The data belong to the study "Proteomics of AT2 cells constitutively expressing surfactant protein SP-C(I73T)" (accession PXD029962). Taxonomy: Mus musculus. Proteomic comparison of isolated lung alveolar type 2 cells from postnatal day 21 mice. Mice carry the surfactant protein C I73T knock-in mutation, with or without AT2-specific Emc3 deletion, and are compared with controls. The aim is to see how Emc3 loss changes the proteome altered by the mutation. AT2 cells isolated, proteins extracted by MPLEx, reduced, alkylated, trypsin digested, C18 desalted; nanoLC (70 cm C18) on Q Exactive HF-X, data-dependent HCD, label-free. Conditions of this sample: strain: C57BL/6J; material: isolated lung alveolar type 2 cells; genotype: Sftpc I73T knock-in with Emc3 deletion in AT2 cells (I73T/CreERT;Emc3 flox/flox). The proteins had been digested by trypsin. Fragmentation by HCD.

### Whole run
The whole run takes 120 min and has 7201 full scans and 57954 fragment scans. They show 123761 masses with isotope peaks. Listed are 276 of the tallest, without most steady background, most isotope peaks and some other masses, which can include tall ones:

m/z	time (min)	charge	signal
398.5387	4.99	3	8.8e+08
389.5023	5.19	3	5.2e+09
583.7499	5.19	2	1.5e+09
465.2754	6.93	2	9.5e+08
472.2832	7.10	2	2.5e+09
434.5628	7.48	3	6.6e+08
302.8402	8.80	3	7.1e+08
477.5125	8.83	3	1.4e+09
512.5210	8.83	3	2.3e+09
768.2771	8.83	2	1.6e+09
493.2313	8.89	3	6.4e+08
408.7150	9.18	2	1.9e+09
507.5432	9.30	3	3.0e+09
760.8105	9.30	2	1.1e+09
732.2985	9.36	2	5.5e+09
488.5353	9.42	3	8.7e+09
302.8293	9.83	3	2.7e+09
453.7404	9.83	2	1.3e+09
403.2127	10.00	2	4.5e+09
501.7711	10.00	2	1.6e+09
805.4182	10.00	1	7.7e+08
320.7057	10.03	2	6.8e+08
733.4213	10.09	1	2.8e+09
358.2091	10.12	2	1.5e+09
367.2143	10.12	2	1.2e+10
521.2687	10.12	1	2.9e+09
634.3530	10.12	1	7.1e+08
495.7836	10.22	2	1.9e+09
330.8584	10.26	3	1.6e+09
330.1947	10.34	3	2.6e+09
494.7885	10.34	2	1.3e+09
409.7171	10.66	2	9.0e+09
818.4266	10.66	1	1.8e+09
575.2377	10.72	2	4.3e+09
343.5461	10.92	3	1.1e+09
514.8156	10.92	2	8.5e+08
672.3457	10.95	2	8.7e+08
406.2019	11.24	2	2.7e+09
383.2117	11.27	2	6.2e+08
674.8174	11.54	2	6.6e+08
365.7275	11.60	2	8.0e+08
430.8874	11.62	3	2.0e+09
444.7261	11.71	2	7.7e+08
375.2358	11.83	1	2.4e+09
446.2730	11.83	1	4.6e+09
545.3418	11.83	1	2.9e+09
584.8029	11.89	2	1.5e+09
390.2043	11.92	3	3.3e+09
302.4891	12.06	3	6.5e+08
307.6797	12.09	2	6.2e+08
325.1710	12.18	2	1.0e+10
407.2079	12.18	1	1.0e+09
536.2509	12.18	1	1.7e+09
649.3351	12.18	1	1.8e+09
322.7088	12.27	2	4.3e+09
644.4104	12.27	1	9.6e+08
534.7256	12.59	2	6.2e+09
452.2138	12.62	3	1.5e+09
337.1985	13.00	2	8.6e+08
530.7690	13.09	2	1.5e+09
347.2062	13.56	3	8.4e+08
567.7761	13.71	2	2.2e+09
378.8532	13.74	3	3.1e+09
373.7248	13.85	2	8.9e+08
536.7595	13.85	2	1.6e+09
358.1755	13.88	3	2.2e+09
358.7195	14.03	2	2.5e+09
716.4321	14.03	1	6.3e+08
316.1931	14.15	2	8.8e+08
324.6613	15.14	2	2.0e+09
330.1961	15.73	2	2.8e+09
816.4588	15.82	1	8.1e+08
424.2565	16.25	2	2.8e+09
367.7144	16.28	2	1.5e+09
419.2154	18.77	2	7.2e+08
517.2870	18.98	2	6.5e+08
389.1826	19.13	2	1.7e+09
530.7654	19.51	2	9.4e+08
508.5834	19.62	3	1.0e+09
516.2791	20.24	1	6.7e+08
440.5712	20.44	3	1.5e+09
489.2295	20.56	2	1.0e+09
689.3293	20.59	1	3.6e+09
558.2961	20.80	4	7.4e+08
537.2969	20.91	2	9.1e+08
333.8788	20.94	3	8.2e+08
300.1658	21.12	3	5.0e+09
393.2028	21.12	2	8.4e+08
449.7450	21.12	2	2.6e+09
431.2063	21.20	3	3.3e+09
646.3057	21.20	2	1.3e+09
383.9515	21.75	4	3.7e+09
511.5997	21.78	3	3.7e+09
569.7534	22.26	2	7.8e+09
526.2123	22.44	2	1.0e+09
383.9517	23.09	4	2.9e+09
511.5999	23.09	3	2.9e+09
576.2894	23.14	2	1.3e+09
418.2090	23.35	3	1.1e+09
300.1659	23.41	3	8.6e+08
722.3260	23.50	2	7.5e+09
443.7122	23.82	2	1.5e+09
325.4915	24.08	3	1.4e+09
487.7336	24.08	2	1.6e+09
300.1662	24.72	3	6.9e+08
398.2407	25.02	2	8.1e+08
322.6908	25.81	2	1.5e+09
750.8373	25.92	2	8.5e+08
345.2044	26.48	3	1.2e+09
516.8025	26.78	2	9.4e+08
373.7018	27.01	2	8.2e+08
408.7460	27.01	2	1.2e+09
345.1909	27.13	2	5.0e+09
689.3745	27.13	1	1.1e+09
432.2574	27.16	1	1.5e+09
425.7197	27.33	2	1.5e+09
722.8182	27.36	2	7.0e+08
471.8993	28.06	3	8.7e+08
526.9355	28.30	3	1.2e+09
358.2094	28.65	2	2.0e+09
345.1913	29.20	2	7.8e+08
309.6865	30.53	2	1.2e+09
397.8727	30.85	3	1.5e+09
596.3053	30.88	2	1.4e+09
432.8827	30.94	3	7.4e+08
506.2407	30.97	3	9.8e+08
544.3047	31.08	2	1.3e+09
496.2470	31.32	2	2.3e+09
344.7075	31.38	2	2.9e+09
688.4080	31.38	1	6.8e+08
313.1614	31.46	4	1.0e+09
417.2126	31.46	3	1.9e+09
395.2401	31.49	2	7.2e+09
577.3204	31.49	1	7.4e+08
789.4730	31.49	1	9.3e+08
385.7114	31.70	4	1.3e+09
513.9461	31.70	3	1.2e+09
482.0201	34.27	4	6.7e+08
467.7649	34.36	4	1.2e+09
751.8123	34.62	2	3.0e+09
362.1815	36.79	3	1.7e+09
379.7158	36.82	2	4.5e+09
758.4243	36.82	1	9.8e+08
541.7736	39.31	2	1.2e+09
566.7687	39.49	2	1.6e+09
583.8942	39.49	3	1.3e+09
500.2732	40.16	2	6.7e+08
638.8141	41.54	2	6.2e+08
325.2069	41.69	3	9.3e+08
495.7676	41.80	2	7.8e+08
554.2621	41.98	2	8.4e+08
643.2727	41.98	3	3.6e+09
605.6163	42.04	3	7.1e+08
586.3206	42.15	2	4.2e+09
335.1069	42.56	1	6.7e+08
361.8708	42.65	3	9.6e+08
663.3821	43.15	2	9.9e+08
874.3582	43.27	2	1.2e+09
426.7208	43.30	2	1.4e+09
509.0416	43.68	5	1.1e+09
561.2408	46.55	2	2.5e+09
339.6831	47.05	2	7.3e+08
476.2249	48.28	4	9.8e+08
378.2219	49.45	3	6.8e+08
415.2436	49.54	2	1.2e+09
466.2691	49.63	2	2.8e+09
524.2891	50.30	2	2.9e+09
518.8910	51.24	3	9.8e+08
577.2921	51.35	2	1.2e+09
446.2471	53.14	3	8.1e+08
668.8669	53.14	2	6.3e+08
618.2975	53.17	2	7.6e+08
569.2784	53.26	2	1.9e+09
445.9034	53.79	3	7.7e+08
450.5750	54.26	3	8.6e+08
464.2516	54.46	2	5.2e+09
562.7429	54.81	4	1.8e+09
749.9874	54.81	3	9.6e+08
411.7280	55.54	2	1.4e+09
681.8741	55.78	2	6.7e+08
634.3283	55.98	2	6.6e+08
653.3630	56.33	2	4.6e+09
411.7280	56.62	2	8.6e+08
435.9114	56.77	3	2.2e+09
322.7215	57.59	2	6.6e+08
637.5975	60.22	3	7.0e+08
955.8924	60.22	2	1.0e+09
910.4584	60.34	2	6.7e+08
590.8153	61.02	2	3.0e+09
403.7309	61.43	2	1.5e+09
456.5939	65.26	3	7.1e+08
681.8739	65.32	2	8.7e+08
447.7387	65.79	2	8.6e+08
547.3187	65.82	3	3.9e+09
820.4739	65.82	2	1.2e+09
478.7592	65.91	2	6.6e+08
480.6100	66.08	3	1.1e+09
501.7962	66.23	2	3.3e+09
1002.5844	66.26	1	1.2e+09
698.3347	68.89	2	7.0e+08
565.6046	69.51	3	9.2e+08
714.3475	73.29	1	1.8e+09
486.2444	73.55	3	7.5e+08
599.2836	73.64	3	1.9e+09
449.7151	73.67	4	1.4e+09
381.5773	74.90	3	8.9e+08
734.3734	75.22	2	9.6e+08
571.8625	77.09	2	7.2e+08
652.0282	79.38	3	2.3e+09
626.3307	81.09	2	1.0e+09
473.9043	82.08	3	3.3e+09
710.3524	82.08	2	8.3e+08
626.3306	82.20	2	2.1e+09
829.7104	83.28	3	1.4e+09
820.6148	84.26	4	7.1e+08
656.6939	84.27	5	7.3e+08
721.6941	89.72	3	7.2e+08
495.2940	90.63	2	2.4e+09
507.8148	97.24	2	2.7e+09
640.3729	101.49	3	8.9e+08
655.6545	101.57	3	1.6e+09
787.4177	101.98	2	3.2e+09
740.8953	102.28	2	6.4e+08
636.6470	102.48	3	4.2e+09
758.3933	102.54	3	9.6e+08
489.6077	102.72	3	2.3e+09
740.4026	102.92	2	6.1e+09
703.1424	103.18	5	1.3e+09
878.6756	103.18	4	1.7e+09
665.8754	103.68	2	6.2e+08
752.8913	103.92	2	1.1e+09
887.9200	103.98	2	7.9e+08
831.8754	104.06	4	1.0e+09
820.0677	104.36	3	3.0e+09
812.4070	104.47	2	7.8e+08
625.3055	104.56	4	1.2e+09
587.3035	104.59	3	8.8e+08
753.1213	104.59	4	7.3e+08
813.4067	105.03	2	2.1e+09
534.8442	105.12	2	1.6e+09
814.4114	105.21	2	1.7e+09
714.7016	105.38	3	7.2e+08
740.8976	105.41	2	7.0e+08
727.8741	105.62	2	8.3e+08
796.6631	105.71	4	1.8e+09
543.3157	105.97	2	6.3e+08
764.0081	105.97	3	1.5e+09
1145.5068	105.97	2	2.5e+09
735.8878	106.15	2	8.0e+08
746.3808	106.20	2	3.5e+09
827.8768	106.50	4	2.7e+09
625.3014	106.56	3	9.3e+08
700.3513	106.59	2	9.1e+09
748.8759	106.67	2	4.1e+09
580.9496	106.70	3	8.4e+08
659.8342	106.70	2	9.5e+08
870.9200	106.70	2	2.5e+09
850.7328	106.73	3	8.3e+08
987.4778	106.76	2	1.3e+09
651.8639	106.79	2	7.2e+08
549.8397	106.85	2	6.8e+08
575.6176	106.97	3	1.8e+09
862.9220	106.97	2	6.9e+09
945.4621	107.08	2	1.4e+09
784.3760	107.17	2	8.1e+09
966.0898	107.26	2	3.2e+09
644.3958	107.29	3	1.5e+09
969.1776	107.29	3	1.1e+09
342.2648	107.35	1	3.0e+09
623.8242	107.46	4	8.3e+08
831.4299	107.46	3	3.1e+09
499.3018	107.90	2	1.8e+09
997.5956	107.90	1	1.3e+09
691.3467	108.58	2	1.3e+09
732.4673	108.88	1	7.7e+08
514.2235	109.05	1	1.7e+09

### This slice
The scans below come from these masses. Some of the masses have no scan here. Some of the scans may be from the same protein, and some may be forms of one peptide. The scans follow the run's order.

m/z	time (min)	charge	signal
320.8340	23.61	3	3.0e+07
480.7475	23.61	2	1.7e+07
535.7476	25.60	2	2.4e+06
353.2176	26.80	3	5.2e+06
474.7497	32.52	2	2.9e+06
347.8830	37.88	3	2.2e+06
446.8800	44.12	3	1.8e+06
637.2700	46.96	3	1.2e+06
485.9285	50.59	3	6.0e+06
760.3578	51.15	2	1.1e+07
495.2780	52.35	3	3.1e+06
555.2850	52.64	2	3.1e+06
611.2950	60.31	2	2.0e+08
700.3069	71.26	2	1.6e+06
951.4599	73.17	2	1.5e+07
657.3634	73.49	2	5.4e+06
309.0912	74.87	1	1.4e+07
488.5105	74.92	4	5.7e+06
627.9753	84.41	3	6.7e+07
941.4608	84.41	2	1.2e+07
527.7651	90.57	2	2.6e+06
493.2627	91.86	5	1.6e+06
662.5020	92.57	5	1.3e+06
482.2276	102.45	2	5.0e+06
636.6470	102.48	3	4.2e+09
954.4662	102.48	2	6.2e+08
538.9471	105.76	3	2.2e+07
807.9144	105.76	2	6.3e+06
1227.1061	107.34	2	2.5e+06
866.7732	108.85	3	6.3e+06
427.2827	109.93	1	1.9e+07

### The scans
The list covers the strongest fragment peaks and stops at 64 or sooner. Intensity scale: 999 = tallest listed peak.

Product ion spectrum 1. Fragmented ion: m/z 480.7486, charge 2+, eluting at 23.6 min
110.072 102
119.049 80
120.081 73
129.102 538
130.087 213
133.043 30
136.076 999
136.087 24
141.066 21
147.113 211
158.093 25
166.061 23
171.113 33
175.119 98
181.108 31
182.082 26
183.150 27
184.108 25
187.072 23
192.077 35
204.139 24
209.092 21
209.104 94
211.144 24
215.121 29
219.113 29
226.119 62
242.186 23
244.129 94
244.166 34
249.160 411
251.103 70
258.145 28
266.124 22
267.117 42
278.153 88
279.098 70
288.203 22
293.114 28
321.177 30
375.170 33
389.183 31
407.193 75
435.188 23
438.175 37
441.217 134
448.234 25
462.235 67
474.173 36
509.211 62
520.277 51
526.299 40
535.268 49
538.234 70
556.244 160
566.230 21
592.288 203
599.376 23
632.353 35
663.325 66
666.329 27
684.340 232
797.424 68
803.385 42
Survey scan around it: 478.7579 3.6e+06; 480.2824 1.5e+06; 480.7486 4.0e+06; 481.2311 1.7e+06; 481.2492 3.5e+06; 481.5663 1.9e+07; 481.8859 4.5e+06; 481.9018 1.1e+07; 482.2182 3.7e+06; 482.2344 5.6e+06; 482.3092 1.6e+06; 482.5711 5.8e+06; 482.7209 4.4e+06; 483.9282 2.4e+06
Peptide candidates:
  YIKDYMK (prob. 99%)
Protein: Translationally-controlled tumor protein (Tpt1, P63028)
Annotation:
m/z 129.102: y1-H2O
m/z 130.087: y1-NH3
m/z 136.076: imm(Y)
m/z 147.113: y1
m/z 242.186: internal IK
m/z 244.129: internal KD
m/z 249.160: a2
m/z 251.103: internal DY-CO
m/z 278.153: y2
m/z 279.098: internal DY
m/z 407.193: internal KDY
m/z 441.217: y3
m/z 520.277: b4
m/z 538.234: y4-H2O
m/z 556.244: y4
m/z 666.329: y5-H2O
m/z 684.340: y5
m/z 797.424: y6

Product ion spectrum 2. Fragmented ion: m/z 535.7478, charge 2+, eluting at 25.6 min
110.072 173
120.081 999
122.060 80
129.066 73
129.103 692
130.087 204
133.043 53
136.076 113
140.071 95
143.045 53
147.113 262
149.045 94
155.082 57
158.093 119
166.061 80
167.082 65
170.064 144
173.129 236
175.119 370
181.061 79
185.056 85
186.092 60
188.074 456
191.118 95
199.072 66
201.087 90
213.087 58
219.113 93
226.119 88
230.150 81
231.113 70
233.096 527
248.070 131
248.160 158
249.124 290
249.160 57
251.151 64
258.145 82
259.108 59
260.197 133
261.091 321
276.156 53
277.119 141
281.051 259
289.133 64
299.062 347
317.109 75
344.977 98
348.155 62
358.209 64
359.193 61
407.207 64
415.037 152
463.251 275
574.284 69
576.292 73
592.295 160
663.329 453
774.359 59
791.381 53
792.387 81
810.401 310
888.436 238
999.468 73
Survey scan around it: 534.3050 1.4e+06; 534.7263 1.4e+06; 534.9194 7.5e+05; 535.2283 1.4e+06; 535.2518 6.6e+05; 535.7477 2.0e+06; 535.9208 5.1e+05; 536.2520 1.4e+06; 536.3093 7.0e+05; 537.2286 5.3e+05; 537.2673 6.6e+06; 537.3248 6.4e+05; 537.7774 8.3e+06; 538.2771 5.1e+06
Peptide candidates:
  MEFAESQTK (prob. 99%)
Protein: Pre-mRNA-splicing factor CWC22 homolog (Cwc22, Q8C5N3)
Annotation:
m/z 120.081: imm(F)
m/z 129.103: y1-H2O
m/z 130.087: y1-NH3
m/z 147.113: y1
m/z 230.150: y2-H2O
m/z 233.096: a2
m/z 248.160: y2
m/z 261.091: b2
m/z 348.155: internal EFA
m/z 358.209: y3-H2O
m/z 359.193: y3-NH3
m/z 463.251: y4
m/z 574.284: y5-H2O
m/z 592.295: y5
m/z 663.329: y6
m/z 792.387: y7-H2O
m/z 810.401: y7

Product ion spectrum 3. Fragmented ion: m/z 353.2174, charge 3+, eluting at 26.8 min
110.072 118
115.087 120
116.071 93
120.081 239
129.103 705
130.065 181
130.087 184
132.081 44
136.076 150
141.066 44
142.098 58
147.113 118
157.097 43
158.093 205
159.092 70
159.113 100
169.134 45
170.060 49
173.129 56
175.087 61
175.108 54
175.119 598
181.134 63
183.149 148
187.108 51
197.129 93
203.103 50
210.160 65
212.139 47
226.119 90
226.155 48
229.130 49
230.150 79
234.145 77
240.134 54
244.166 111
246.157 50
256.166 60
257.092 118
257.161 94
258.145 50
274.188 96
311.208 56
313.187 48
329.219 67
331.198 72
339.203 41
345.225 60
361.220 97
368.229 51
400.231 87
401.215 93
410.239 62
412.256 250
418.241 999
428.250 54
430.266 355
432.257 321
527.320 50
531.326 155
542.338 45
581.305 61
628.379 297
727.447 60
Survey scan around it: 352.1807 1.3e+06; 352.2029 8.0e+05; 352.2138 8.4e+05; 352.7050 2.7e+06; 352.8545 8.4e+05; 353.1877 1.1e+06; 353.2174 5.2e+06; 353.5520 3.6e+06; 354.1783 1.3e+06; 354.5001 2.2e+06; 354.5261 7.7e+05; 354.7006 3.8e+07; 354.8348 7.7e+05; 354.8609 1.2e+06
Peptide candidates:
  TTKVPLGSVR (prob. 99%)
Protein: Uncharacterized protein C11orf16 homolog (D7h11orf16, Q9JJR6)
Annotation:
m/z 157.097: b3-H2O++
m/z 158.093: y1-NH3
m/z 159.113: internal SV-CO
m/z 169.134: internal VP-CO
m/z 175.108: a2
m/z 175.119: y1
m/z 187.108: internal SV
m/z 197.129: internal VP
m/z 203.103: b2
m/z 212.139: internal TK-H2O
m/z 230.150: internal TK
m/z 240.134: internal LGS-H2O
m/z 257.161: y2-NH3
m/z 258.145: internal LGS
m/z 274.188: y2
m/z 311.208: internal TKV-H2O
m/z 313.187: b3-H2O
m/z 329.219: internal TKV
m/z 331.198: b3
m/z 361.220: y3
m/z 400.231: y4-H2O
m/z 401.215: y4-NH3
m/z 412.256: b4-H2O
m/z 418.241: y4
m/z 430.266: b4
m/z 527.320: b5
m/z 531.326: y5
m/z 628.379: y6
m/z 727.447: y7

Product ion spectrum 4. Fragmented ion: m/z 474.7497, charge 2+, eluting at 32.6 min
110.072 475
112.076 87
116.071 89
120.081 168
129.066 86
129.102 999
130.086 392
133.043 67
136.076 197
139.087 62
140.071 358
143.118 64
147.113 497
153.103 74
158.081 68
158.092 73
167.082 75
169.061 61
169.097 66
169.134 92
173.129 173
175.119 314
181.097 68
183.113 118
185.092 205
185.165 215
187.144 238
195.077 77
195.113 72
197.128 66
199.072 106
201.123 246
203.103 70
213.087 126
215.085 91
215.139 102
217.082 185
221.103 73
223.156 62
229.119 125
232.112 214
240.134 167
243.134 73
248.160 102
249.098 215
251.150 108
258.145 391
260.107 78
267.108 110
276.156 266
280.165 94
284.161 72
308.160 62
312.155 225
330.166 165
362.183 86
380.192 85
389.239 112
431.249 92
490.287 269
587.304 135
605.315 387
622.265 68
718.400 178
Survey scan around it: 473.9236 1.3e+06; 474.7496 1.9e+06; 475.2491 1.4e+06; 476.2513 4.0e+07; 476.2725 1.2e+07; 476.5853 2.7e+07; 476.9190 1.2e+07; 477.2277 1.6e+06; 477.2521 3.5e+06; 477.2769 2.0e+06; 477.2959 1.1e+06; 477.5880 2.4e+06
Peptide candidates:
  ETLDTLEK (prob. 98%)
Protein: Nardilysin (Nrdc, Q8BHG1)
Annotation:
m/z 129.102: y1-H2O
m/z 130.086: y1-NH3
m/z 147.113: y1
m/z 203.103: a2
m/z 213.087: b2-H2O
m/z 258.145: y2-H2O
m/z 276.156: y2
m/z 312.155: internal TLD-H2O
m/z 330.166: internal TLD
m/z 389.239: y3
m/z 490.287: y4
m/z 587.304: y5-H2O
m/z 605.315: y5
m/z 718.400: y6

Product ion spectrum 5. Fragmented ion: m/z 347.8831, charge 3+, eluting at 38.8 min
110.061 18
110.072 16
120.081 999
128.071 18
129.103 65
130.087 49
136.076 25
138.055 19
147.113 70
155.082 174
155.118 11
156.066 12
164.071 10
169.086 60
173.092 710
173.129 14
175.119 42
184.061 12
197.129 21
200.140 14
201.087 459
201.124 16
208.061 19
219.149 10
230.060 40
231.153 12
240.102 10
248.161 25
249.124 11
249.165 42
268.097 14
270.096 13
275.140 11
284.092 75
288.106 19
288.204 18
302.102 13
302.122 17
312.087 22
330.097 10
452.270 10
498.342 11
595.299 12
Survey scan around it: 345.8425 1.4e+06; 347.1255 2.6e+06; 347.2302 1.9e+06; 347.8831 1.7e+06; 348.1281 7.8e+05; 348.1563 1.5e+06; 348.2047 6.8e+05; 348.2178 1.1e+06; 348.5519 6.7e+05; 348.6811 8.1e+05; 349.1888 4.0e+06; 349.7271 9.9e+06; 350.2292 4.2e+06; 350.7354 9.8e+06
Peptide candidates: none found

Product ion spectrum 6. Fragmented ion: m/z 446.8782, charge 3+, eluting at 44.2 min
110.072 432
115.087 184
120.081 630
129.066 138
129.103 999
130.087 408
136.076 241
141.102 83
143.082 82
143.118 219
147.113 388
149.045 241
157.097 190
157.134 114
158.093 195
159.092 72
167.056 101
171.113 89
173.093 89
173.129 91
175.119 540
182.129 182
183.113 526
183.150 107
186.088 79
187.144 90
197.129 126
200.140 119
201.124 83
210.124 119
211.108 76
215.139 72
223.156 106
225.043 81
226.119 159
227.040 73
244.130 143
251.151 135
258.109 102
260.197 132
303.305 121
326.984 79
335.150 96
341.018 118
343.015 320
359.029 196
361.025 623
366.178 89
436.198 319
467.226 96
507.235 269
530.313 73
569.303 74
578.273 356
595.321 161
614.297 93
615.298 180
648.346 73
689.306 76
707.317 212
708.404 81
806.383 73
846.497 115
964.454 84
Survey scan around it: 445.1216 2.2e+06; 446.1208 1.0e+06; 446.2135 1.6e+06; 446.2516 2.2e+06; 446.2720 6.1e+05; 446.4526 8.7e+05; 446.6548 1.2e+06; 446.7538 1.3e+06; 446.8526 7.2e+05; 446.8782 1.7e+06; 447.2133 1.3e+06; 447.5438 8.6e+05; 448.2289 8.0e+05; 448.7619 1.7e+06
Peptide candidates:
  AATMSAVEAATC[Carbamidomethyl]R (prob. 99%)
Protein: Pyrroline-5-carboxylate reductase 3 (Pycr3, Q9DCC4)
Annotation:
m/z 115.087: a2
m/z 143.082: b2
m/z 158.093: y1-NH3
m/z 175.119: y1
m/z 226.119: b3-H2O
m/z 244.130: b3
m/z 335.150: y2
m/z 436.198: y3
m/z 507.235: y4
m/z 578.273: y5
m/z 614.297: b7-H2O
m/z 689.306: y6-H2O
m/z 707.317: y6
m/z 806.383: y7
m/z 964.454: y9

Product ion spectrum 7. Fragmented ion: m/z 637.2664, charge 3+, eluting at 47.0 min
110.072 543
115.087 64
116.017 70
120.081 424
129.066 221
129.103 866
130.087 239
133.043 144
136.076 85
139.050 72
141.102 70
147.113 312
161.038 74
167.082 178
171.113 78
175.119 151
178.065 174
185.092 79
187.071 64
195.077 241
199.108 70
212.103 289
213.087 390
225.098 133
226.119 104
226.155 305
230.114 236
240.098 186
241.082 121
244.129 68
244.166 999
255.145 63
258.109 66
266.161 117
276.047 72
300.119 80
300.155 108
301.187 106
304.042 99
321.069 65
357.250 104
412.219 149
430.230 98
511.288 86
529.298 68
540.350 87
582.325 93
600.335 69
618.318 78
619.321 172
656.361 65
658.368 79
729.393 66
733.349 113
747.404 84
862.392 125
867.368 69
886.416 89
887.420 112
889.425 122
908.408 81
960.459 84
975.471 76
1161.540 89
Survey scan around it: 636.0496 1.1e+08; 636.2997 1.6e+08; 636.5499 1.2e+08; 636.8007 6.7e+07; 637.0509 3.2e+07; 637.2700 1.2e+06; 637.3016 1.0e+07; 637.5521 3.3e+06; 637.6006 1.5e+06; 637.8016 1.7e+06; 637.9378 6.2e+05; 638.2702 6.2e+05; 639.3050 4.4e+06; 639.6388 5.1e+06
Peptide candidates: unassigned

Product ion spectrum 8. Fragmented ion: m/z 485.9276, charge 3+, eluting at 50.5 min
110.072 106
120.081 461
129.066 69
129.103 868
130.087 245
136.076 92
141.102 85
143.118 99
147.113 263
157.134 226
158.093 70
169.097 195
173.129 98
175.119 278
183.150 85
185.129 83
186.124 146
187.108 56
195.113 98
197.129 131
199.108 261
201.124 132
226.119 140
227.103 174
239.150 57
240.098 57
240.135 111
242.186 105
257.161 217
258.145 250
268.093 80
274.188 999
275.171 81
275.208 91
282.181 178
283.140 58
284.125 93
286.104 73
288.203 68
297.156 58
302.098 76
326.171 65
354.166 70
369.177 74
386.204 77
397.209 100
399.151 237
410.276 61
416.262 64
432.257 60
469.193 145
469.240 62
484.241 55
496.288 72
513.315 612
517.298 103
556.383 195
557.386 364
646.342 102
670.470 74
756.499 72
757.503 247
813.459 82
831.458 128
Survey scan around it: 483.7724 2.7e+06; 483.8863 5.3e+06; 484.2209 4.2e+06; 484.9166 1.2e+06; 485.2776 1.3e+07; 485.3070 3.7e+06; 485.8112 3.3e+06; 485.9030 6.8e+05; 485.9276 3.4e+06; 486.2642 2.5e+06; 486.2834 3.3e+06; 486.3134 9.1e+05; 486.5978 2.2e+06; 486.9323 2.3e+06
Peptide candidates:
  LPEGDLGKEIEQK (prob. 90%)
Protein: Eukaryotic translation initiation factor 5A-1 (Eif5a, P63242)
Annotation:
m/z 129.103: y1-H2O
m/z 130.087: y1-NH3
m/z 147.113: y1
m/z 183.150: a2
m/z 257.161: y2-H2O
m/z 258.145: y2-NH3
m/z 275.171: y2
m/z 386.204: y3-H2O
m/z 397.209: b4
m/z 517.298: y4
m/z 646.342: y5
m/z 831.458: y7

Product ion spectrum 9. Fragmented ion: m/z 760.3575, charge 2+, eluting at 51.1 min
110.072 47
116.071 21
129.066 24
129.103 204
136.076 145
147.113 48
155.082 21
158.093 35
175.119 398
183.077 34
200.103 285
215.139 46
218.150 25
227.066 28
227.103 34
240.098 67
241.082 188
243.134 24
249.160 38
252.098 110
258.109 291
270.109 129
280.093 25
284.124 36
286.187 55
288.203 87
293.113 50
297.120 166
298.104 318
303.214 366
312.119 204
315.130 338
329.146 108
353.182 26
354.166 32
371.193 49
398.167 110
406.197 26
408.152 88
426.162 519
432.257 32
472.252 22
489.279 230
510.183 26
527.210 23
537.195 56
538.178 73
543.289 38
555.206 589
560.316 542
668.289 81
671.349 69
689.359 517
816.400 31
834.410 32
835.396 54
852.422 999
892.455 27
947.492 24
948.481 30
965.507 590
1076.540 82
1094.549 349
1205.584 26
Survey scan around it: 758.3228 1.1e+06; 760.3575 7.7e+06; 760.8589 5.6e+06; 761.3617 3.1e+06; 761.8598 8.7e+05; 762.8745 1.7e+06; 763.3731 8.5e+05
Peptide candidates:
  [Gln->pyro-Glu]-QDAQELYEAGEKR (prob. 99%)
Protein: Annexin A4 (Anxa4, P97429)
Annotation:
m/z 129.066: internal AG
m/z 136.076: imm(Y)
m/z 158.093: y1-NH3
m/z 175.119: y1
m/z 200.103: internal AQ
m/z 215.139: internal EL-CO
m/z 227.066: b2
m/z 240.098: internal QE-H2O
m/z 243.134: internal EL
m/z 258.109: internal QE
m/z 270.109: a3
m/z 280.093: b3-H2O
m/z 286.187: y2-NH3
m/z 293.113: internal YE
m/z 298.104: b3
m/z 303.214: y2
m/z 315.130: internal DAQ
m/z 329.146: internal AQE
m/z 353.182: internal QEL-H2O
m/z 371.193: internal QEL
m/z 398.167: a4
m/z 406.197: internal ELY
m/z 408.152: b4-H2O
m/z 426.162: b4
m/z 432.257: y3
m/z 472.252: y4-NH3
m/z 489.279: y4
m/z 527.210: a5
m/z 537.195: b5-H2O
m/z 538.178: b5-NH3
m/z 543.289: y5-NH3
m/z 555.206: b5
m/z 560.316: y5
m/z 668.289: b6
m/z 671.349: y6-H2O
m/z 689.359: y6
m/z 834.410: y7-H2O
m/z 835.396: y7-NH3
m/z 852.422: y7
m/z 947.492: y8-H2O
m/z 948.481: y8-NH3
m/z 965.507: y8
m/z 1076.540: y9-H2O
m/z 1094.549: y9
m/z 1205.584: y10-NH3

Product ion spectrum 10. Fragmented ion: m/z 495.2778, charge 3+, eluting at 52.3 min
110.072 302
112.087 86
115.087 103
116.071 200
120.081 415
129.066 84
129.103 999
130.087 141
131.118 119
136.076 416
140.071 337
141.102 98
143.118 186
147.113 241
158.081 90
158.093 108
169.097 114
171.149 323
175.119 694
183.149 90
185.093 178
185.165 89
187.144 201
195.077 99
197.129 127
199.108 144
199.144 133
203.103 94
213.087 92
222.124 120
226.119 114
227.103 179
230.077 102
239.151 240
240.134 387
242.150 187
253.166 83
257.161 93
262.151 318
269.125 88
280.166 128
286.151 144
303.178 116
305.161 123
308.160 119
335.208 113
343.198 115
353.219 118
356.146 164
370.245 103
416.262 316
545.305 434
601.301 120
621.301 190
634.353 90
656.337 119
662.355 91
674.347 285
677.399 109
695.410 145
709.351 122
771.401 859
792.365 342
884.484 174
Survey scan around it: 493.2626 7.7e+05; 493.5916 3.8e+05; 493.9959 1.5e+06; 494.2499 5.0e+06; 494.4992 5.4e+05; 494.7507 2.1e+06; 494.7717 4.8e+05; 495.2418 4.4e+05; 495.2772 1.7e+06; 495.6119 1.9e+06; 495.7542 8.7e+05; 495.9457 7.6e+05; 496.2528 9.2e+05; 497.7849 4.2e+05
Peptide candidates:
  ETLQKLPEEIQR (prob. 99%)
Protein: Mannosyl-oligosaccharide 1,2-alpha-mannosidase IA (Man1a1, P45700)
Annotation:
m/z 112.087: imm(R-NH3)
m/z 158.093: y1-NH3
m/z 175.119: y1
m/z 203.103: a2
m/z 213.087: b2-H2O
m/z 286.151: y2-NH3
m/z 303.178: y2
m/z 343.198: internal TLQ
m/z 356.146: internal PEE
m/z 370.245: internal LQK
m/z 416.262: y3
m/z 545.305: y4
m/z 656.337: y5-H2O
m/z 674.347: y5
m/z 695.410: b6-H2O
m/z 771.401: y6
m/z 884.484: y7

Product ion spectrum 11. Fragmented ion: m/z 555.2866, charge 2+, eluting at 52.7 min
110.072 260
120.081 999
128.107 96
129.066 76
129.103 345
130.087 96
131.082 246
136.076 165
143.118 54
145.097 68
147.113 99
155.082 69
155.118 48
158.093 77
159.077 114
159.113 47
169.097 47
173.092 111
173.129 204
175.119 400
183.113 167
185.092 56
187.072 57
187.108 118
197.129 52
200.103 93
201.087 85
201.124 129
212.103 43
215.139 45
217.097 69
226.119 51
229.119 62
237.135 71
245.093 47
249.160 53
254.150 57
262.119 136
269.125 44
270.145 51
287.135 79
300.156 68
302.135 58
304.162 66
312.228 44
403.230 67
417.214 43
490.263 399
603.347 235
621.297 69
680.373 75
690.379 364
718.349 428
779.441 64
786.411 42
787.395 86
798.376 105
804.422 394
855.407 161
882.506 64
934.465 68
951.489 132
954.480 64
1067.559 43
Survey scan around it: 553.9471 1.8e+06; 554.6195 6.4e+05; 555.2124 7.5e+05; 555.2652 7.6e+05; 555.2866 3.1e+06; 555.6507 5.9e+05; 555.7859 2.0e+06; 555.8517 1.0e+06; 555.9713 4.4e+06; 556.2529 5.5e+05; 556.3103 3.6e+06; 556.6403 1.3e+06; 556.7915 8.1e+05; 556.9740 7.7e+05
Peptide candidates:
  SAFNSISVER (prob. 99%)
Protein: Oxysterol-binding protein-related protein 3 (Osbpl3, Q9DBS9)
Annotation:
m/z 120.081: imm(F)
m/z 131.082: a2
m/z 158.093: y1-NH3
m/z 159.077: b2
m/z 159.113: internal SV-CO
m/z 169.097: internal SV-H2O
m/z 173.129: internal SI-CO
m/z 175.119: y1
m/z 183.113: internal SI-H2O
m/z 187.108: internal SV
m/z 201.124: internal SI
m/z 229.119: internal VE
m/z 262.119: internal FN
m/z 287.135: y2-NH3
m/z 304.162: y2
m/z 403.230: y3
m/z 490.263: y4
m/z 603.347: y5
m/z 690.379: y6
m/z 786.411: y7-H2O
m/z 787.395: y7-NH3
m/z 804.422: y7
m/z 934.465: y8-NH3
m/z 951.489: y8

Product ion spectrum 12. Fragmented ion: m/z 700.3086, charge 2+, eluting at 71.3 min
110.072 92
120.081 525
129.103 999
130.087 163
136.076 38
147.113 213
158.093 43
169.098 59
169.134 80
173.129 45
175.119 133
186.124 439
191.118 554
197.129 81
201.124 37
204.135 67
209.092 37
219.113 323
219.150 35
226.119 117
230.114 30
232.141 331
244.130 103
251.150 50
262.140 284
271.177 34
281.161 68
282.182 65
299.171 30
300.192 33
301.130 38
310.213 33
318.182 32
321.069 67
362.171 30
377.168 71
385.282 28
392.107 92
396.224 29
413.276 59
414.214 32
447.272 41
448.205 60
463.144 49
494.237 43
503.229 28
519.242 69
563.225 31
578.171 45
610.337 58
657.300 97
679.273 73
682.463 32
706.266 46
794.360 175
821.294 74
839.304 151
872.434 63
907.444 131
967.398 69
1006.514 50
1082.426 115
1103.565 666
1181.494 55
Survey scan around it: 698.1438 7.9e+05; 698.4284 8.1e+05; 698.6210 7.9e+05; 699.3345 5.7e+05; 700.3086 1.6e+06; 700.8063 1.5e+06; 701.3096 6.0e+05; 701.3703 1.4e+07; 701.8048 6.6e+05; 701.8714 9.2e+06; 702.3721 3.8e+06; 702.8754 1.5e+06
Peptide candidates:
  AFVDKC[Carbamidomethyl]C[Carbamidomethyl]AADDK (prob. 99%)
Protein: Albumin (ALB, P02769, Bos taurus), a common contaminant
Annotation:
m/z 120.081: imm(F)
m/z 129.103: y1-H2O
m/z 130.087: y1-NH3
m/z 147.113: y1
m/z 191.118: a2
m/z 219.113: b2
m/z 244.130: y2-H2O
m/z 262.140: y2
m/z 318.182: b3
m/z 362.171: internal FVD
m/z 377.168: y3
m/z 392.107: internal C[Carbamidomethyl]C[Carbamidomethyl]A
m/z 448.205: y4
m/z 463.144: internal C[Carbamidomethyl]C[Carbamidomethyl]AA
m/z 503.229: internal VDKC[Carbamidomethyl]
m/z 519.242: y5
m/z 679.273: y6
m/z 821.294: y7-H2O
m/z 839.304: y7
m/z 967.398: y8
m/z 1082.426: y9
m/z 1181.494: y10

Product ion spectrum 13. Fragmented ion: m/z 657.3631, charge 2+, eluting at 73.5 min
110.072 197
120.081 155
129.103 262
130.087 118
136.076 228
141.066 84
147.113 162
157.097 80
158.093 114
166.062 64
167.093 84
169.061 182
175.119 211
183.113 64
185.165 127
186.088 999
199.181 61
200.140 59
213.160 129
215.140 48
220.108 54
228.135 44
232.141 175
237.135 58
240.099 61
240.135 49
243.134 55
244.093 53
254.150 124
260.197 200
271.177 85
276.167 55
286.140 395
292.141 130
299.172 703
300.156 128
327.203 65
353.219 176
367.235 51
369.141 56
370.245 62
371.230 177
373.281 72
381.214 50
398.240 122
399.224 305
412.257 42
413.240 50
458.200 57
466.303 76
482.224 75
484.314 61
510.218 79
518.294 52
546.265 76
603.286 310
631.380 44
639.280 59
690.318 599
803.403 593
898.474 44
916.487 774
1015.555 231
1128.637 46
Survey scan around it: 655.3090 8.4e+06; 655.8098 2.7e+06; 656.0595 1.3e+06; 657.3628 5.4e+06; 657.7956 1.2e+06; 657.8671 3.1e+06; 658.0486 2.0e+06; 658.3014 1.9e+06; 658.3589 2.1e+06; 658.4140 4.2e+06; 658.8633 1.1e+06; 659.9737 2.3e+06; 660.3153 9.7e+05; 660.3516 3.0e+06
Peptide candidates:
  ANLVLLSGANEGR (prob. 99%)
Protein: Nardilysin (Nrdc, Q8BHG1)
Annotation:
m/z 158.093: a2
m/z 169.061: b2-NH3
m/z 175.119: y1
m/z 185.165: internal LV-CO
m/z 186.088: b2
m/z 200.140: internal NL-CO
m/z 213.160: internal LV
m/z 228.135: internal NL
m/z 232.141: y2
m/z 244.093: internal NE
m/z 271.177: a3
m/z 299.172: b3
m/z 327.203: internal NLV
m/z 370.245: a4
m/z 371.230: internal LLSG
m/z 381.214: b4-NH3
m/z 398.240: b4
m/z 458.200: y4-NH3
m/z 546.265: y5
m/z 603.286: y6
m/z 690.318: y7
m/z 803.403: y8
m/z 898.474: y9-H2O
m/z 916.487: y9
m/z 1015.555: y10
m/z 1128.637: y11

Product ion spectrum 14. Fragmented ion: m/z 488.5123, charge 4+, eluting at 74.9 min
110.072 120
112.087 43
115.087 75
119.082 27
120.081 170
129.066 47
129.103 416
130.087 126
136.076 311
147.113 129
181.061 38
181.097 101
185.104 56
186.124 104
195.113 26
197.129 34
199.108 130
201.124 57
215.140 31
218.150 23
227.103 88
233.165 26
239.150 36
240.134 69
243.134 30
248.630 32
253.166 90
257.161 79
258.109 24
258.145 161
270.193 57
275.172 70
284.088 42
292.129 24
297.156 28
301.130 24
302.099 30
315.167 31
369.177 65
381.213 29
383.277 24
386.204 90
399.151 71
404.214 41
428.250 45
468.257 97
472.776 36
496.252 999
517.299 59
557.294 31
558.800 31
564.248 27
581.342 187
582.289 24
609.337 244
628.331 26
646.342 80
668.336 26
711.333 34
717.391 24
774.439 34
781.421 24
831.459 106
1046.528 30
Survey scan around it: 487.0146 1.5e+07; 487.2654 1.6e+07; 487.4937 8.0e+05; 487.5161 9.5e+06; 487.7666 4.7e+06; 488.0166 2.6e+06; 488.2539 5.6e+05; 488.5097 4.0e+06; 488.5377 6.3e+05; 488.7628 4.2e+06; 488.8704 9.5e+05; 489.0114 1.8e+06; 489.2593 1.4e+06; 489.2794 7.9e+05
Peptide candidates:
  ED[Dehydrated]LRLPEGDLGKEIEQK (prob. 45%)
  E[Dehydrated]DLRLPEGDLGKEIEQK (prob. 35%)
  EDLRLPE[Dehydrated]GDLGKEIEQK (prob. 5%)
Protein: Eukaryotic translation initiation factor 5A-1 (Eif5a, P63242)
Annotation, taking the likeliest candidate:
m/z 112.087: imm(R-NH3)
m/z 129.103: y1-H2O
m/z 130.087: y1-NH3
m/z 147.113: y1
m/z 186.124: internal GK
m/z 199.108: internal PE-CO
m/z 215.140: internal EI-CO
m/z 227.103: internal PE
m/z 243.134: internal EI
m/z 248.630: b4++
m/z 257.161: y2-H2O
m/z 258.109: internal EQ
m/z 258.145: y2-NH3
m/z 270.193: internal LR
m/z 275.172: y2
m/z 284.088: internal EGD-H2O
m/z 297.156: internal GKE-H2O
m/z 302.099: internal EGD
m/z 315.167: internal GKE
m/z 383.277: internal LRL
m/z 386.204: y3-H2O
m/z 399.151: internal PEGD
m/z 404.214: y3
m/z 428.250: internal LGKE
m/z 468.257: a4
m/z 472.776: y8++
m/z 496.252: b4
m/z 517.299: y4
m/z 558.800: y10++
m/z 581.342: a5
m/z 609.337: b5
m/z 628.331: y5-H2O
m/z 646.342: y5
m/z 774.439: y6
m/z 831.459: y7

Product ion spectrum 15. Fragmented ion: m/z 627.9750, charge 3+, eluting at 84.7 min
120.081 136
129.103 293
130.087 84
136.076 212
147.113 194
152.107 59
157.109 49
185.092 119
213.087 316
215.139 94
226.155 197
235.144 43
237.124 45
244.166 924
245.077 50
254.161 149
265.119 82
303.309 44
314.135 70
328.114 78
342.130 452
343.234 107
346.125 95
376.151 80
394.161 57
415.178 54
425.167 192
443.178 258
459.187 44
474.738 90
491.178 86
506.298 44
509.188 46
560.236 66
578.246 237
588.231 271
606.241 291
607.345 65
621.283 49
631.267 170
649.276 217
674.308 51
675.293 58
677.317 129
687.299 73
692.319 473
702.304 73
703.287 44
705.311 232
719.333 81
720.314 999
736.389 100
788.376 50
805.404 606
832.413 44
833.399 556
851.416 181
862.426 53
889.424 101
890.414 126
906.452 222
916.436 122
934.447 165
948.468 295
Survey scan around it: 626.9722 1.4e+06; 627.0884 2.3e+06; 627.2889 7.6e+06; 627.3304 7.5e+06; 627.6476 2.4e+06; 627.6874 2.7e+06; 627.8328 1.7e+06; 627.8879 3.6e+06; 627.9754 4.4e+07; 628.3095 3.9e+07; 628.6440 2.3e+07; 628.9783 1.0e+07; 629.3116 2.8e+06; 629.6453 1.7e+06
Peptide candidates:
  LQTC[Carbamidomethyl]FINATKGEEQDK (prob. 90%)
Protein: IQ calmodulin-binding motif-containing protein 1 (Iqcb1, Q8BP00)
Annotation:
m/z 120.081: imm(F)
m/z 129.103: y1-H2O
m/z 130.087: y1-NH3
m/z 147.113: y1
m/z 631.267: y5-NH3
m/z 687.299: y6-H2O
m/z 705.311: y6
m/z 833.399: y7
m/z 916.436: y8-H2O
m/z 934.447: y8
m/z 948.468: b8

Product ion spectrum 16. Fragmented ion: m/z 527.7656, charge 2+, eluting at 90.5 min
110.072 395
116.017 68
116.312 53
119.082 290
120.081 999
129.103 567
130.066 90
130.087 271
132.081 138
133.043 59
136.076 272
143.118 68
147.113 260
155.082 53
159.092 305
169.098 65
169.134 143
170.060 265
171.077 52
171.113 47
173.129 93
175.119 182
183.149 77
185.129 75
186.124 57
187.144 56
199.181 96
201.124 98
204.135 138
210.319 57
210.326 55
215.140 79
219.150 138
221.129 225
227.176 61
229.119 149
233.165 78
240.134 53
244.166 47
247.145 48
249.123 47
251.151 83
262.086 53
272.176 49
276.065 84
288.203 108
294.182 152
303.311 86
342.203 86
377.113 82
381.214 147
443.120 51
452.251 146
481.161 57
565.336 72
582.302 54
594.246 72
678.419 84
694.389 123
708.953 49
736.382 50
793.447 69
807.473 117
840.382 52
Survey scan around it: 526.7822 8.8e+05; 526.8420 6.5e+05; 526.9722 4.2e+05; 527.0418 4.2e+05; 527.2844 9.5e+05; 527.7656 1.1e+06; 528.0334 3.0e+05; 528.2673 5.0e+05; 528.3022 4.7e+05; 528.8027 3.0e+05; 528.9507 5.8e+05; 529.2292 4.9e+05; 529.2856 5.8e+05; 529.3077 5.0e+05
Peptide candidates:
  TC[Carbamidomethyl]DLLASFK (prob. 99%)
Protein: Serpin B6 (Serpinb6, Q60854)
Annotation:
m/z 120.081: imm(F)
m/z 129.103: y1-H2O
m/z 130.087: y1-NH3
m/z 133.043: imm(C(cam))
m/z 147.113: y1
m/z 262.086: b2
m/z 294.182: y2
m/z 342.203: internal DLL
m/z 377.113: b3
m/z 381.214: y3
m/z 452.251: y4
m/z 565.336: y5
m/z 678.419: y6
m/z 793.447: y7

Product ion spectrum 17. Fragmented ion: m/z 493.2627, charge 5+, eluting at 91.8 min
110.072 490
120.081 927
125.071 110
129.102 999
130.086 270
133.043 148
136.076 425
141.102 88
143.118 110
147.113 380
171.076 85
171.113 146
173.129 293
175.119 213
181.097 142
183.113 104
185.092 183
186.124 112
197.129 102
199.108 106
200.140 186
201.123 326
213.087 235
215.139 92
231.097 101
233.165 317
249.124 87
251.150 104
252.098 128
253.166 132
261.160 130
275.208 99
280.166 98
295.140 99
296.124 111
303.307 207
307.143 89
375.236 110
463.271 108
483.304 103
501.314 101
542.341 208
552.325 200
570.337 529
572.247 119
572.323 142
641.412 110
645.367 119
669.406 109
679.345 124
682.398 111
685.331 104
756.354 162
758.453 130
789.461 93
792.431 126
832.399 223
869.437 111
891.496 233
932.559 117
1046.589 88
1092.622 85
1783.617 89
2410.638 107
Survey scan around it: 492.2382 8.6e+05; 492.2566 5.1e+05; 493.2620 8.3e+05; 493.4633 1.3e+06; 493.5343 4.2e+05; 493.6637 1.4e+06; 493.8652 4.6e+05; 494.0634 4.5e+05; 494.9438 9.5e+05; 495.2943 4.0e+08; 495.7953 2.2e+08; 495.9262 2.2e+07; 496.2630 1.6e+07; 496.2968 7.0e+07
Peptide candidates:
  LFTFHADIC[Carbamidomethyl]TLPDTEK[Carbamidomethyl]QIKK (prob. 30%)
Protein: Albumin (ALB, P02769, Bos taurus), a common contaminant, if the peptide is right
Annotation:
m/z 110.072: imm(H)
m/z 120.081: imm(F)
m/z 129.102: y1-H2O
m/z 130.086: y1-NH3
m/z 133.043: imm(C(cam))
m/z 147.113: y1
m/z 233.165: a2
m/z 261.160: b2
m/z 275.208: y2
m/z 572.323: y9++
m/z 756.354: internal PDTEK[Carbamidomethyl]Q
m/z 832.399: b7
m/z 1046.589: y8

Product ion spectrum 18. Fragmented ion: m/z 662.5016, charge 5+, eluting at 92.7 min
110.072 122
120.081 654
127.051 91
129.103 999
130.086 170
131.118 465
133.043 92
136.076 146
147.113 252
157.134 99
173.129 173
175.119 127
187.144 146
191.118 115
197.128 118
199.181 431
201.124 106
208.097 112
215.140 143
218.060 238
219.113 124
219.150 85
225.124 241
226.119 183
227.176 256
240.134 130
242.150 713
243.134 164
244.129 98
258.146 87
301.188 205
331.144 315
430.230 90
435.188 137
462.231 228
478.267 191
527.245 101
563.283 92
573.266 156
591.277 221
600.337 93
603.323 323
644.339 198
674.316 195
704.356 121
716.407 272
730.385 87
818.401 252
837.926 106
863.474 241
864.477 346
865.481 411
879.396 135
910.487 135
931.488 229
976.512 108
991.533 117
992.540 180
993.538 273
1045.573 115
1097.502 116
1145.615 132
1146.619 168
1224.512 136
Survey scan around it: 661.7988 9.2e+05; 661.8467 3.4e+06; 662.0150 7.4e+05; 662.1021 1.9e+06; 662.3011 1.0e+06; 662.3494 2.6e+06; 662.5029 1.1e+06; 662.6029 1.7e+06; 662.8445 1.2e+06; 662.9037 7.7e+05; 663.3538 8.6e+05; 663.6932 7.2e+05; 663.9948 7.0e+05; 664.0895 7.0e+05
Peptide candidates:
  TVMENFVAFVDKC[Carbamidomethyl]C[Carbamidomethyl]AADDKEAC[Carbamidomethyl]FAVEGPK (prob. 60%)
Protein: Albumin (ALB, P02769, Bos taurus), a common contaminant, if the peptide is right
Annotation:
m/z 120.081: imm(F)
m/z 129.103: y1-H2O
m/z 130.086: y1-NH3
m/z 133.043: imm(C(cam))
m/z 147.113: y1
m/z 173.129: a2
m/z 201.124: b2
m/z 301.188: y3
m/z 430.230: y4
m/z 600.337: y6
m/z 730.385: y7-NH3
Looks chimeric with: C[Carbamidomethyl]GLQFLGNVASR, charge 2, m/z 661.35; its peaks: y1 175.119, b2 218.060, b3 331.144, y6 603.323, y7 716.407, y8 863.474, y9 991.533

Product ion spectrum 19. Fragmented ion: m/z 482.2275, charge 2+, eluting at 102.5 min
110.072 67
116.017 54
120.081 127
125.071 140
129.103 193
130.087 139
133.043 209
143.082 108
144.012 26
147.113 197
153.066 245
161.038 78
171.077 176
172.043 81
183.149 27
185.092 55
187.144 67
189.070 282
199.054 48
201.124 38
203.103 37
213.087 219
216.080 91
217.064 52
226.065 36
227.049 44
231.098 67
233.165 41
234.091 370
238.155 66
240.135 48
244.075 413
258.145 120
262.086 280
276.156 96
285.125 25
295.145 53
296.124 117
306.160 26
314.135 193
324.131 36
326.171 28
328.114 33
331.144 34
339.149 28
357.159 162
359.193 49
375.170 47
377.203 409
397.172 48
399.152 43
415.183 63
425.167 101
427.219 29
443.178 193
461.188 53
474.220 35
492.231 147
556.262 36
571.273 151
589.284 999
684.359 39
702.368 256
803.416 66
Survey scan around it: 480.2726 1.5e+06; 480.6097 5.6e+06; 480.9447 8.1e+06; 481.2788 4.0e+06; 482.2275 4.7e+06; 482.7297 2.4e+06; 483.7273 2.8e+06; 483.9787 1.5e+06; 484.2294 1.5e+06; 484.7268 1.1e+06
Peptide candidates:
  C[Carbamidomethyl]TLPDTEK (prob. 99%)
Protein: Albumin (ALB, P02769, Bos taurus), a common contaminant
Annotation:
m/z 129.103: y1-H2O
m/z 130.087: y1-NH3
m/z 133.043: a1
m/z 147.113: y1
m/z 185.092: internal PD-CO
m/z 203.103: internal TE-CO
m/z 213.087: internal PD
m/z 231.098: internal TE
m/z 234.091: a2
m/z 244.075: b2-H2O
m/z 258.145: y2-H2O
m/z 262.086: b2
m/z 276.156: y2
m/z 295.145: y5++
m/z 296.124: internal PDT-H2O
m/z 314.135: internal PDT
m/z 326.171: internal LPD
m/z 357.159: b3-H2O
m/z 359.193: y3-H2O
m/z 375.170: b3
m/z 377.203: y3
m/z 427.219: internal TLPD
m/z 443.178: internal PDTE
m/z 474.220: y4-H2O
m/z 492.231: y4
m/z 571.273: y5-H2O
m/z 589.284: y5
m/z 684.359: y6-H2O
m/z 702.368: y6
m/z 803.416: y7

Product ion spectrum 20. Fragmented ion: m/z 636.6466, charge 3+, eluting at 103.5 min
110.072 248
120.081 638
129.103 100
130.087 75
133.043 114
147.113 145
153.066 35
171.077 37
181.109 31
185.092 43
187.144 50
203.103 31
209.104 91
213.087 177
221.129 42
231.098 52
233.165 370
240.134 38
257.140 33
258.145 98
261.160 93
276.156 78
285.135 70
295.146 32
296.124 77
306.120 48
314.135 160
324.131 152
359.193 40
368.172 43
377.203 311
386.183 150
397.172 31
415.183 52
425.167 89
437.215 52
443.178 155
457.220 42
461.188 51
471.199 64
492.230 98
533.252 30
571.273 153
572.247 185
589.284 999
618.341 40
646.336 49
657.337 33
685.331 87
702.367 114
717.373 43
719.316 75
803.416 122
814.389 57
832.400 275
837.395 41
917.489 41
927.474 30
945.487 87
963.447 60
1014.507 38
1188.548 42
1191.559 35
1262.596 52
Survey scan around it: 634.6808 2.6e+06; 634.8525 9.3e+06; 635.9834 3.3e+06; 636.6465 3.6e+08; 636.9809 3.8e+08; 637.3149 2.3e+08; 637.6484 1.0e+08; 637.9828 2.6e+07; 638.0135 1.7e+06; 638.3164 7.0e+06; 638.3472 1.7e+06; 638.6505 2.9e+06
Relative to scan 19, the neutral mass is about 944.48 Da heavier. The two peak together, so the shorter may have broken off the longer in the ion source. Shared peaks include that scan's y1, y2, y3, y4, y5, y5++, y6 and y7.
Peptide candidates:
  LFTFHADIC[Carbamidomethyl]TLPDTEK (prob. 99%)
Protein: Albumin (ALB, P02769, Bos taurus), a common contaminant
Annotation:
m/z 110.072: imm(H)
m/z 120.081: imm(F)
m/z 129.103: y1-H2O
m/z 130.087: y1-NH3
m/z 133.043: imm(C(cam))
m/z 147.113: y1
m/z 181.109: internal HA-CO
m/z 185.092: internal PD-CO
m/z 203.103: internal TE-CO
m/z 209.104: internal HA
m/z 213.087: internal PD
m/z 231.098: internal TE
m/z 233.165: a2
m/z 257.140: internal FH-CO
m/z 258.145: y2-H2O
m/z 261.160: b2
m/z 276.156: y2
m/z 285.135: internal FH
m/z 295.146: y5++
m/z 296.124: internal PDT-H2O
m/z 314.135: internal PDT
m/z 324.131: internal HAD
m/z 359.193: b6++
m/z 368.172: internal TFH-H2O
m/z 377.203: y3
m/z 386.183: internal TFH
m/z 437.215: internal HADI
m/z 443.178: internal PDTE
m/z 457.220: internal TFHA
m/z 471.199: internal FHAD
m/z 492.230: y4
m/z 533.252: internal FTFH
m/z 571.273: y5-H2O
m/z 589.284: y5
m/z 618.341: a5
m/z 646.336: b5
m/z 702.367: y6
m/z 717.373: b6
m/z 803.416: y7
m/z 814.389: b7-H2O
m/z 832.400: b7
m/z 917.489: a8
m/z 927.474: b8-H2O
m/z 945.487: b8
m/z 963.447: y8
m/z 1188.548: b10-H2O
m/z 1191.559: y10
m/z 1262.596: y11

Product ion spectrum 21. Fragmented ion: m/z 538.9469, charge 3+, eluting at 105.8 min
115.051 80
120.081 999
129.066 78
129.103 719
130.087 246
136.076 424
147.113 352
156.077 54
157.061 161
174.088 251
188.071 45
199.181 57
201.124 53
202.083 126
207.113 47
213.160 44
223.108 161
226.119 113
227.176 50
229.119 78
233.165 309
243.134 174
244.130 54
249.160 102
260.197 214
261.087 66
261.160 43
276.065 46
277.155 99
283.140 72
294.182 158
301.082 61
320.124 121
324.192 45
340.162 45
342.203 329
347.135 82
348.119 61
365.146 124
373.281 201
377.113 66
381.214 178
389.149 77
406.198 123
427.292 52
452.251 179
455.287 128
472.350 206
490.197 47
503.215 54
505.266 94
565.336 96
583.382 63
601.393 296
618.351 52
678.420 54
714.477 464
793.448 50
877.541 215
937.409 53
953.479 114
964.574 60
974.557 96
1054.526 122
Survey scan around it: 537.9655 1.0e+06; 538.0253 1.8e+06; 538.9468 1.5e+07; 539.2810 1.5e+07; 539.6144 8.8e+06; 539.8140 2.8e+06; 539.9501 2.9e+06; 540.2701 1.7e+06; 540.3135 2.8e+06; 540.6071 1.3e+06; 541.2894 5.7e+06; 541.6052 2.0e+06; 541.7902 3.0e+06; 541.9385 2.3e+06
Against scan 16, this peptide measures about 560.30 Da heavier. Recurring here: that scan's y1, y2, y3, y4, y5, y6 and y7. Moved by the same mass: that scan's b3 to 937.409 (b8 here).
Peptide candidates:
  LFGDKTC[Carbamidomethyl]DLLASFK (prob. 99%)
Protein: Serpin B6 (Serpinb6, Q60854)
Annotation:
m/z 120.081: imm(F)
m/z 129.103: y1-H2O
m/z 130.087: y1-NH3
m/z 147.113: y1
m/z 233.165: a2
m/z 261.160: b2
m/z 277.155: y2-NH3
m/z 294.182: y2
m/z 320.124: internal FGD
m/z 342.203: internal DLL
m/z 377.113: internal TC[Carbamidomethyl]D
m/z 381.214: y3
m/z 389.149: internal C[Carbamidomethyl]DL
m/z 452.251: y4
m/z 490.197: internal TC[Carbamidomethyl]DL
m/z 565.336: y5
m/z 678.420: y6
m/z 793.448: y7
m/z 937.409: b8
m/z 953.479: y8
m/z 1054.526: y9
Looks chimeric with: NSYLEVLLK, charge 2, m/z 539.81; its peaks: b2 202.083, y2 260.197, b3 365.146, y3 373.281, y4 472.350, y5 601.393, y6 714.477, y7 877.541, y8 964.574

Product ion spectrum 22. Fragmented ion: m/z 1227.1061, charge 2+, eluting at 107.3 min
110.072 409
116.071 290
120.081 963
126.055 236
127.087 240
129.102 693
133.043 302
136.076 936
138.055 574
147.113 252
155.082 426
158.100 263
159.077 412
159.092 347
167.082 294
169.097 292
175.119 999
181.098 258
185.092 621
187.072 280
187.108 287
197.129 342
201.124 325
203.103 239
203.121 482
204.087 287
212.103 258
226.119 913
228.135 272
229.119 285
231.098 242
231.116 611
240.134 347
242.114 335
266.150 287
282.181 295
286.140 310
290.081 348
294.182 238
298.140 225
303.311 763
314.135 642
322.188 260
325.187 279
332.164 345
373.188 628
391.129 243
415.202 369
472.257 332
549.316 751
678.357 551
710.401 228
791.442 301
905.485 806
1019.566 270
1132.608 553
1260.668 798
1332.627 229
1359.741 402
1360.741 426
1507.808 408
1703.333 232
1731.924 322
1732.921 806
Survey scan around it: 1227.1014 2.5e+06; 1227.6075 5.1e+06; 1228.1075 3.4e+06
Peptide candidates:
  MVTTEC[Carbamidomethyl]PQFVQNINIENLFR (prob. 99%)
Protein: Protein S100-A8 (S100a8, P27005)
Annotation:
m/z 120.081: imm(F)
m/z 133.043: imm(C(cam))
m/z 175.119: y1
m/z 203.121: a2
m/z 231.116: b2
m/z 322.188: y2
m/z 332.164: b3
m/z 373.188: internal PQF
m/z 391.129: internal TEC[Carbamidomethyl]
m/z 415.202: b4-H2O
m/z 472.257: internal PQFV
m/z 549.316: y4
m/z 678.357: y5
m/z 791.442: y6
m/z 905.485: y7
m/z 1132.608: y9
m/z 1260.668: y10
m/z 1359.741: y11
m/z 1360.741: y11 isotope
m/z 1731.924: y14

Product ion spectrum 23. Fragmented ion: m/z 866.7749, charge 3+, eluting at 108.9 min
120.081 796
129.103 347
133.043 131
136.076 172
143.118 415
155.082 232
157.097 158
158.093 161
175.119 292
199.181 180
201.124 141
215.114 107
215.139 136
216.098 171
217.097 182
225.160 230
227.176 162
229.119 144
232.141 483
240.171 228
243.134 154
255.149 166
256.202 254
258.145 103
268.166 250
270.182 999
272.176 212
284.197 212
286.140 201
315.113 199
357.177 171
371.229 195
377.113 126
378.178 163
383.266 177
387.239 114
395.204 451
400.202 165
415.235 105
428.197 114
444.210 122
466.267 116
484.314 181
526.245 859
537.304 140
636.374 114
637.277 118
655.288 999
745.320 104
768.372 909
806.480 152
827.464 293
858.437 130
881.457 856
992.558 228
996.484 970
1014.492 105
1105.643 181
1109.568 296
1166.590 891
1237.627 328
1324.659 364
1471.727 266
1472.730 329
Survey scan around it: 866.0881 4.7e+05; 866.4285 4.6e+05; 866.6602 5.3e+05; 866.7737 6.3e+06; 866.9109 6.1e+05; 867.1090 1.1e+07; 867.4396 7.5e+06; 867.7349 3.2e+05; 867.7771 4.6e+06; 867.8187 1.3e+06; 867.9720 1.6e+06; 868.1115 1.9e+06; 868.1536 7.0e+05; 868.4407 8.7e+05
Peptide candidates:
  GVILTSEC[Carbamidomethyl]PGIFSAGLDLLEMYGR (prob. 99%)
Protein: Enoyl-CoA delta isomerase 1, mitochondrial (Eci1, P42125)
Annotation:
m/z 120.081: imm(F)
m/z 129.103: a2
m/z 133.043: imm(C(cam))
m/z 136.076: imm(Y)
m/z 155.082: internal PG
m/z 157.097: b2
m/z 158.093: y1-NH3
m/z 175.119: y1
m/z 199.181: internal IL-CO
m/z 201.124: internal LD-CO
m/z 215.114: y2-NH3
m/z 215.139: internal LT
m/z 216.098: internal SAG
m/z 227.176: internal IL
m/z 229.119: internal LD
m/z 232.141: y2
m/z 243.134: internal LE
m/z 268.166: internal PGI
m/z 270.182: b3
m/z 286.140: internal GLD
m/z 315.113: internal C[Carbamidomethyl]PG
m/z 357.177: internal AGLD
m/z 377.113: internal SEC[Carbamidomethyl]
m/z 378.178: y3-NH3
m/z 383.266: b4
m/z 395.204: y3
m/z 415.235: internal PGIF
m/z 428.197: internal C[Carbamidomethyl]PGI
m/z 484.314: b5
m/z 526.245: y4
m/z 637.277: y5-H2O
m/z 655.288: y5
m/z 768.372: y6
m/z 881.457: y7
m/z 996.484: y8
m/z 1014.492: b10
m/z 1109.568: y9
m/z 1166.590: y10
m/z 1237.627: y11
m/z 1324.659: y12
m/z 1471.727: y13
m/z 1472.730: y13 isotope

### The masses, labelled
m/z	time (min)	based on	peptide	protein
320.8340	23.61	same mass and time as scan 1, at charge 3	YIKDYMK	Tpt1
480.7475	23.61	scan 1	YIKDYMK	Tpt1
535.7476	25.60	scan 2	MEFAESQTK	Cwc22
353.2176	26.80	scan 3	TTKVPLGSVR	D7h11orf16
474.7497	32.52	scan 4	ETLDTLEK	Nrdc
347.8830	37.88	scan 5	unassigned	-
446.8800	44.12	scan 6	AATMSAVEAATC[Carbamidomethyl]R	Pycr3
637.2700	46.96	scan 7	unassigned	-
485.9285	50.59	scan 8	LPEGDLGKEIEQK	Eif5a
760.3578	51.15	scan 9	[Gln->pyro-Glu]-QDAQELYEAGEKR	Anxa4
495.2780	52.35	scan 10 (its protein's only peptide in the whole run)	ETLQKLPEEIQR	Man1a1 (rests on one peptide)
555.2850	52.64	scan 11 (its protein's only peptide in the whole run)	SAFNSISVER	Osbpl3 (rests on one peptide)
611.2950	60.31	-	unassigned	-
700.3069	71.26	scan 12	AFVDKC[Carbamidomethyl]C[Carbamidomethyl]AADDK	ALB of Bos taurus, a contaminant
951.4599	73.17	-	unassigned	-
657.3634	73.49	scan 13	ANLVLLSGANEGR	Nrdc
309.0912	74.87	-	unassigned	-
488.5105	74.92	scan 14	ED[Dehydrated]LRLPEGDLGKEIEQK (site uncertain)	Eif5a
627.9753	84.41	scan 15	LQTC[Carbamidomethyl]FINATKGEEQDK	Iqcb1
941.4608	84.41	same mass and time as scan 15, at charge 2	LQTC[Carbamidomethyl]FINATKGEEQDK	Iqcb1
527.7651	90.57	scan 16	TC[Carbamidomethyl]DLLASFK	Serpinb6
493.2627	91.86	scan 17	LFTFHADIC[Carbamidomethyl]TLPDTEK[Carbamidomethyl]QIKK (only a guess)	ALB of Bos taurus, a contaminant, if the peptide is right
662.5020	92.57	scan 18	TVMENFVAFVDKC[Carbamidomethyl]C[Carbamidomethyl]AADDKEAC[Carbamidomethyl]FAVEGPK (uncertain)	ALB of Bos taurus, a contaminant, if the peptide is right
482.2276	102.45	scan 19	C[Carbamidomethyl]TLPDTEK	ALB of Bos taurus, a contaminant
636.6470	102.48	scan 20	LFTFHADIC[Carbamidomethyl]TLPDTEK	ALB of Bos taurus, a contaminant
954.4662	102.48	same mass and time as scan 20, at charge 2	LFTFHADIC[Carbamidomethyl]TLPDTEK	ALB of Bos taurus, a contaminant
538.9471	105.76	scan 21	LFGDKTC[Carbamidomethyl]DLLASFK	Serpinb6
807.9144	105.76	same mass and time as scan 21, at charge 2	LFGDKTC[Carbamidomethyl]DLLASFK	Serpinb6
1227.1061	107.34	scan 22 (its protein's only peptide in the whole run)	MVTTEC[Carbamidomethyl]PQFVQNINIENLFR	S100a8 (rests on one peptide)
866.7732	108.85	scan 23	GVILTSEC[Carbamidomethyl]PGIFSAGLDLLEMYGR	Eci1
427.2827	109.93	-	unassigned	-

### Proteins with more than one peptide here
- Scans 4 and 13: 2 peptides of Nardilysin (Nrdc, Q8BHG1). These scans cover residues 398-405 and 618-630 of its 1161 residues.
- Scans 8 and 14: 2 peptides of Eukaryotic translation initiation factor 5A-1 (Eif5a, P63242). These scans cover residues 110-126 of its 154 residues.
- Scans 12, 19 and 20: 3 peptides of Albumin (ALB, P02769, Bos taurus), a common contaminant. These scans cover residues 529-544 and 576-587 of its 607 residues. Scans 17 and 18 may belong here too.
- Scans 16 and 21: 2 peptides of Serpin B6 (Serpinb6, Q60854). These scans cover residues 96-109 of its 378 residues.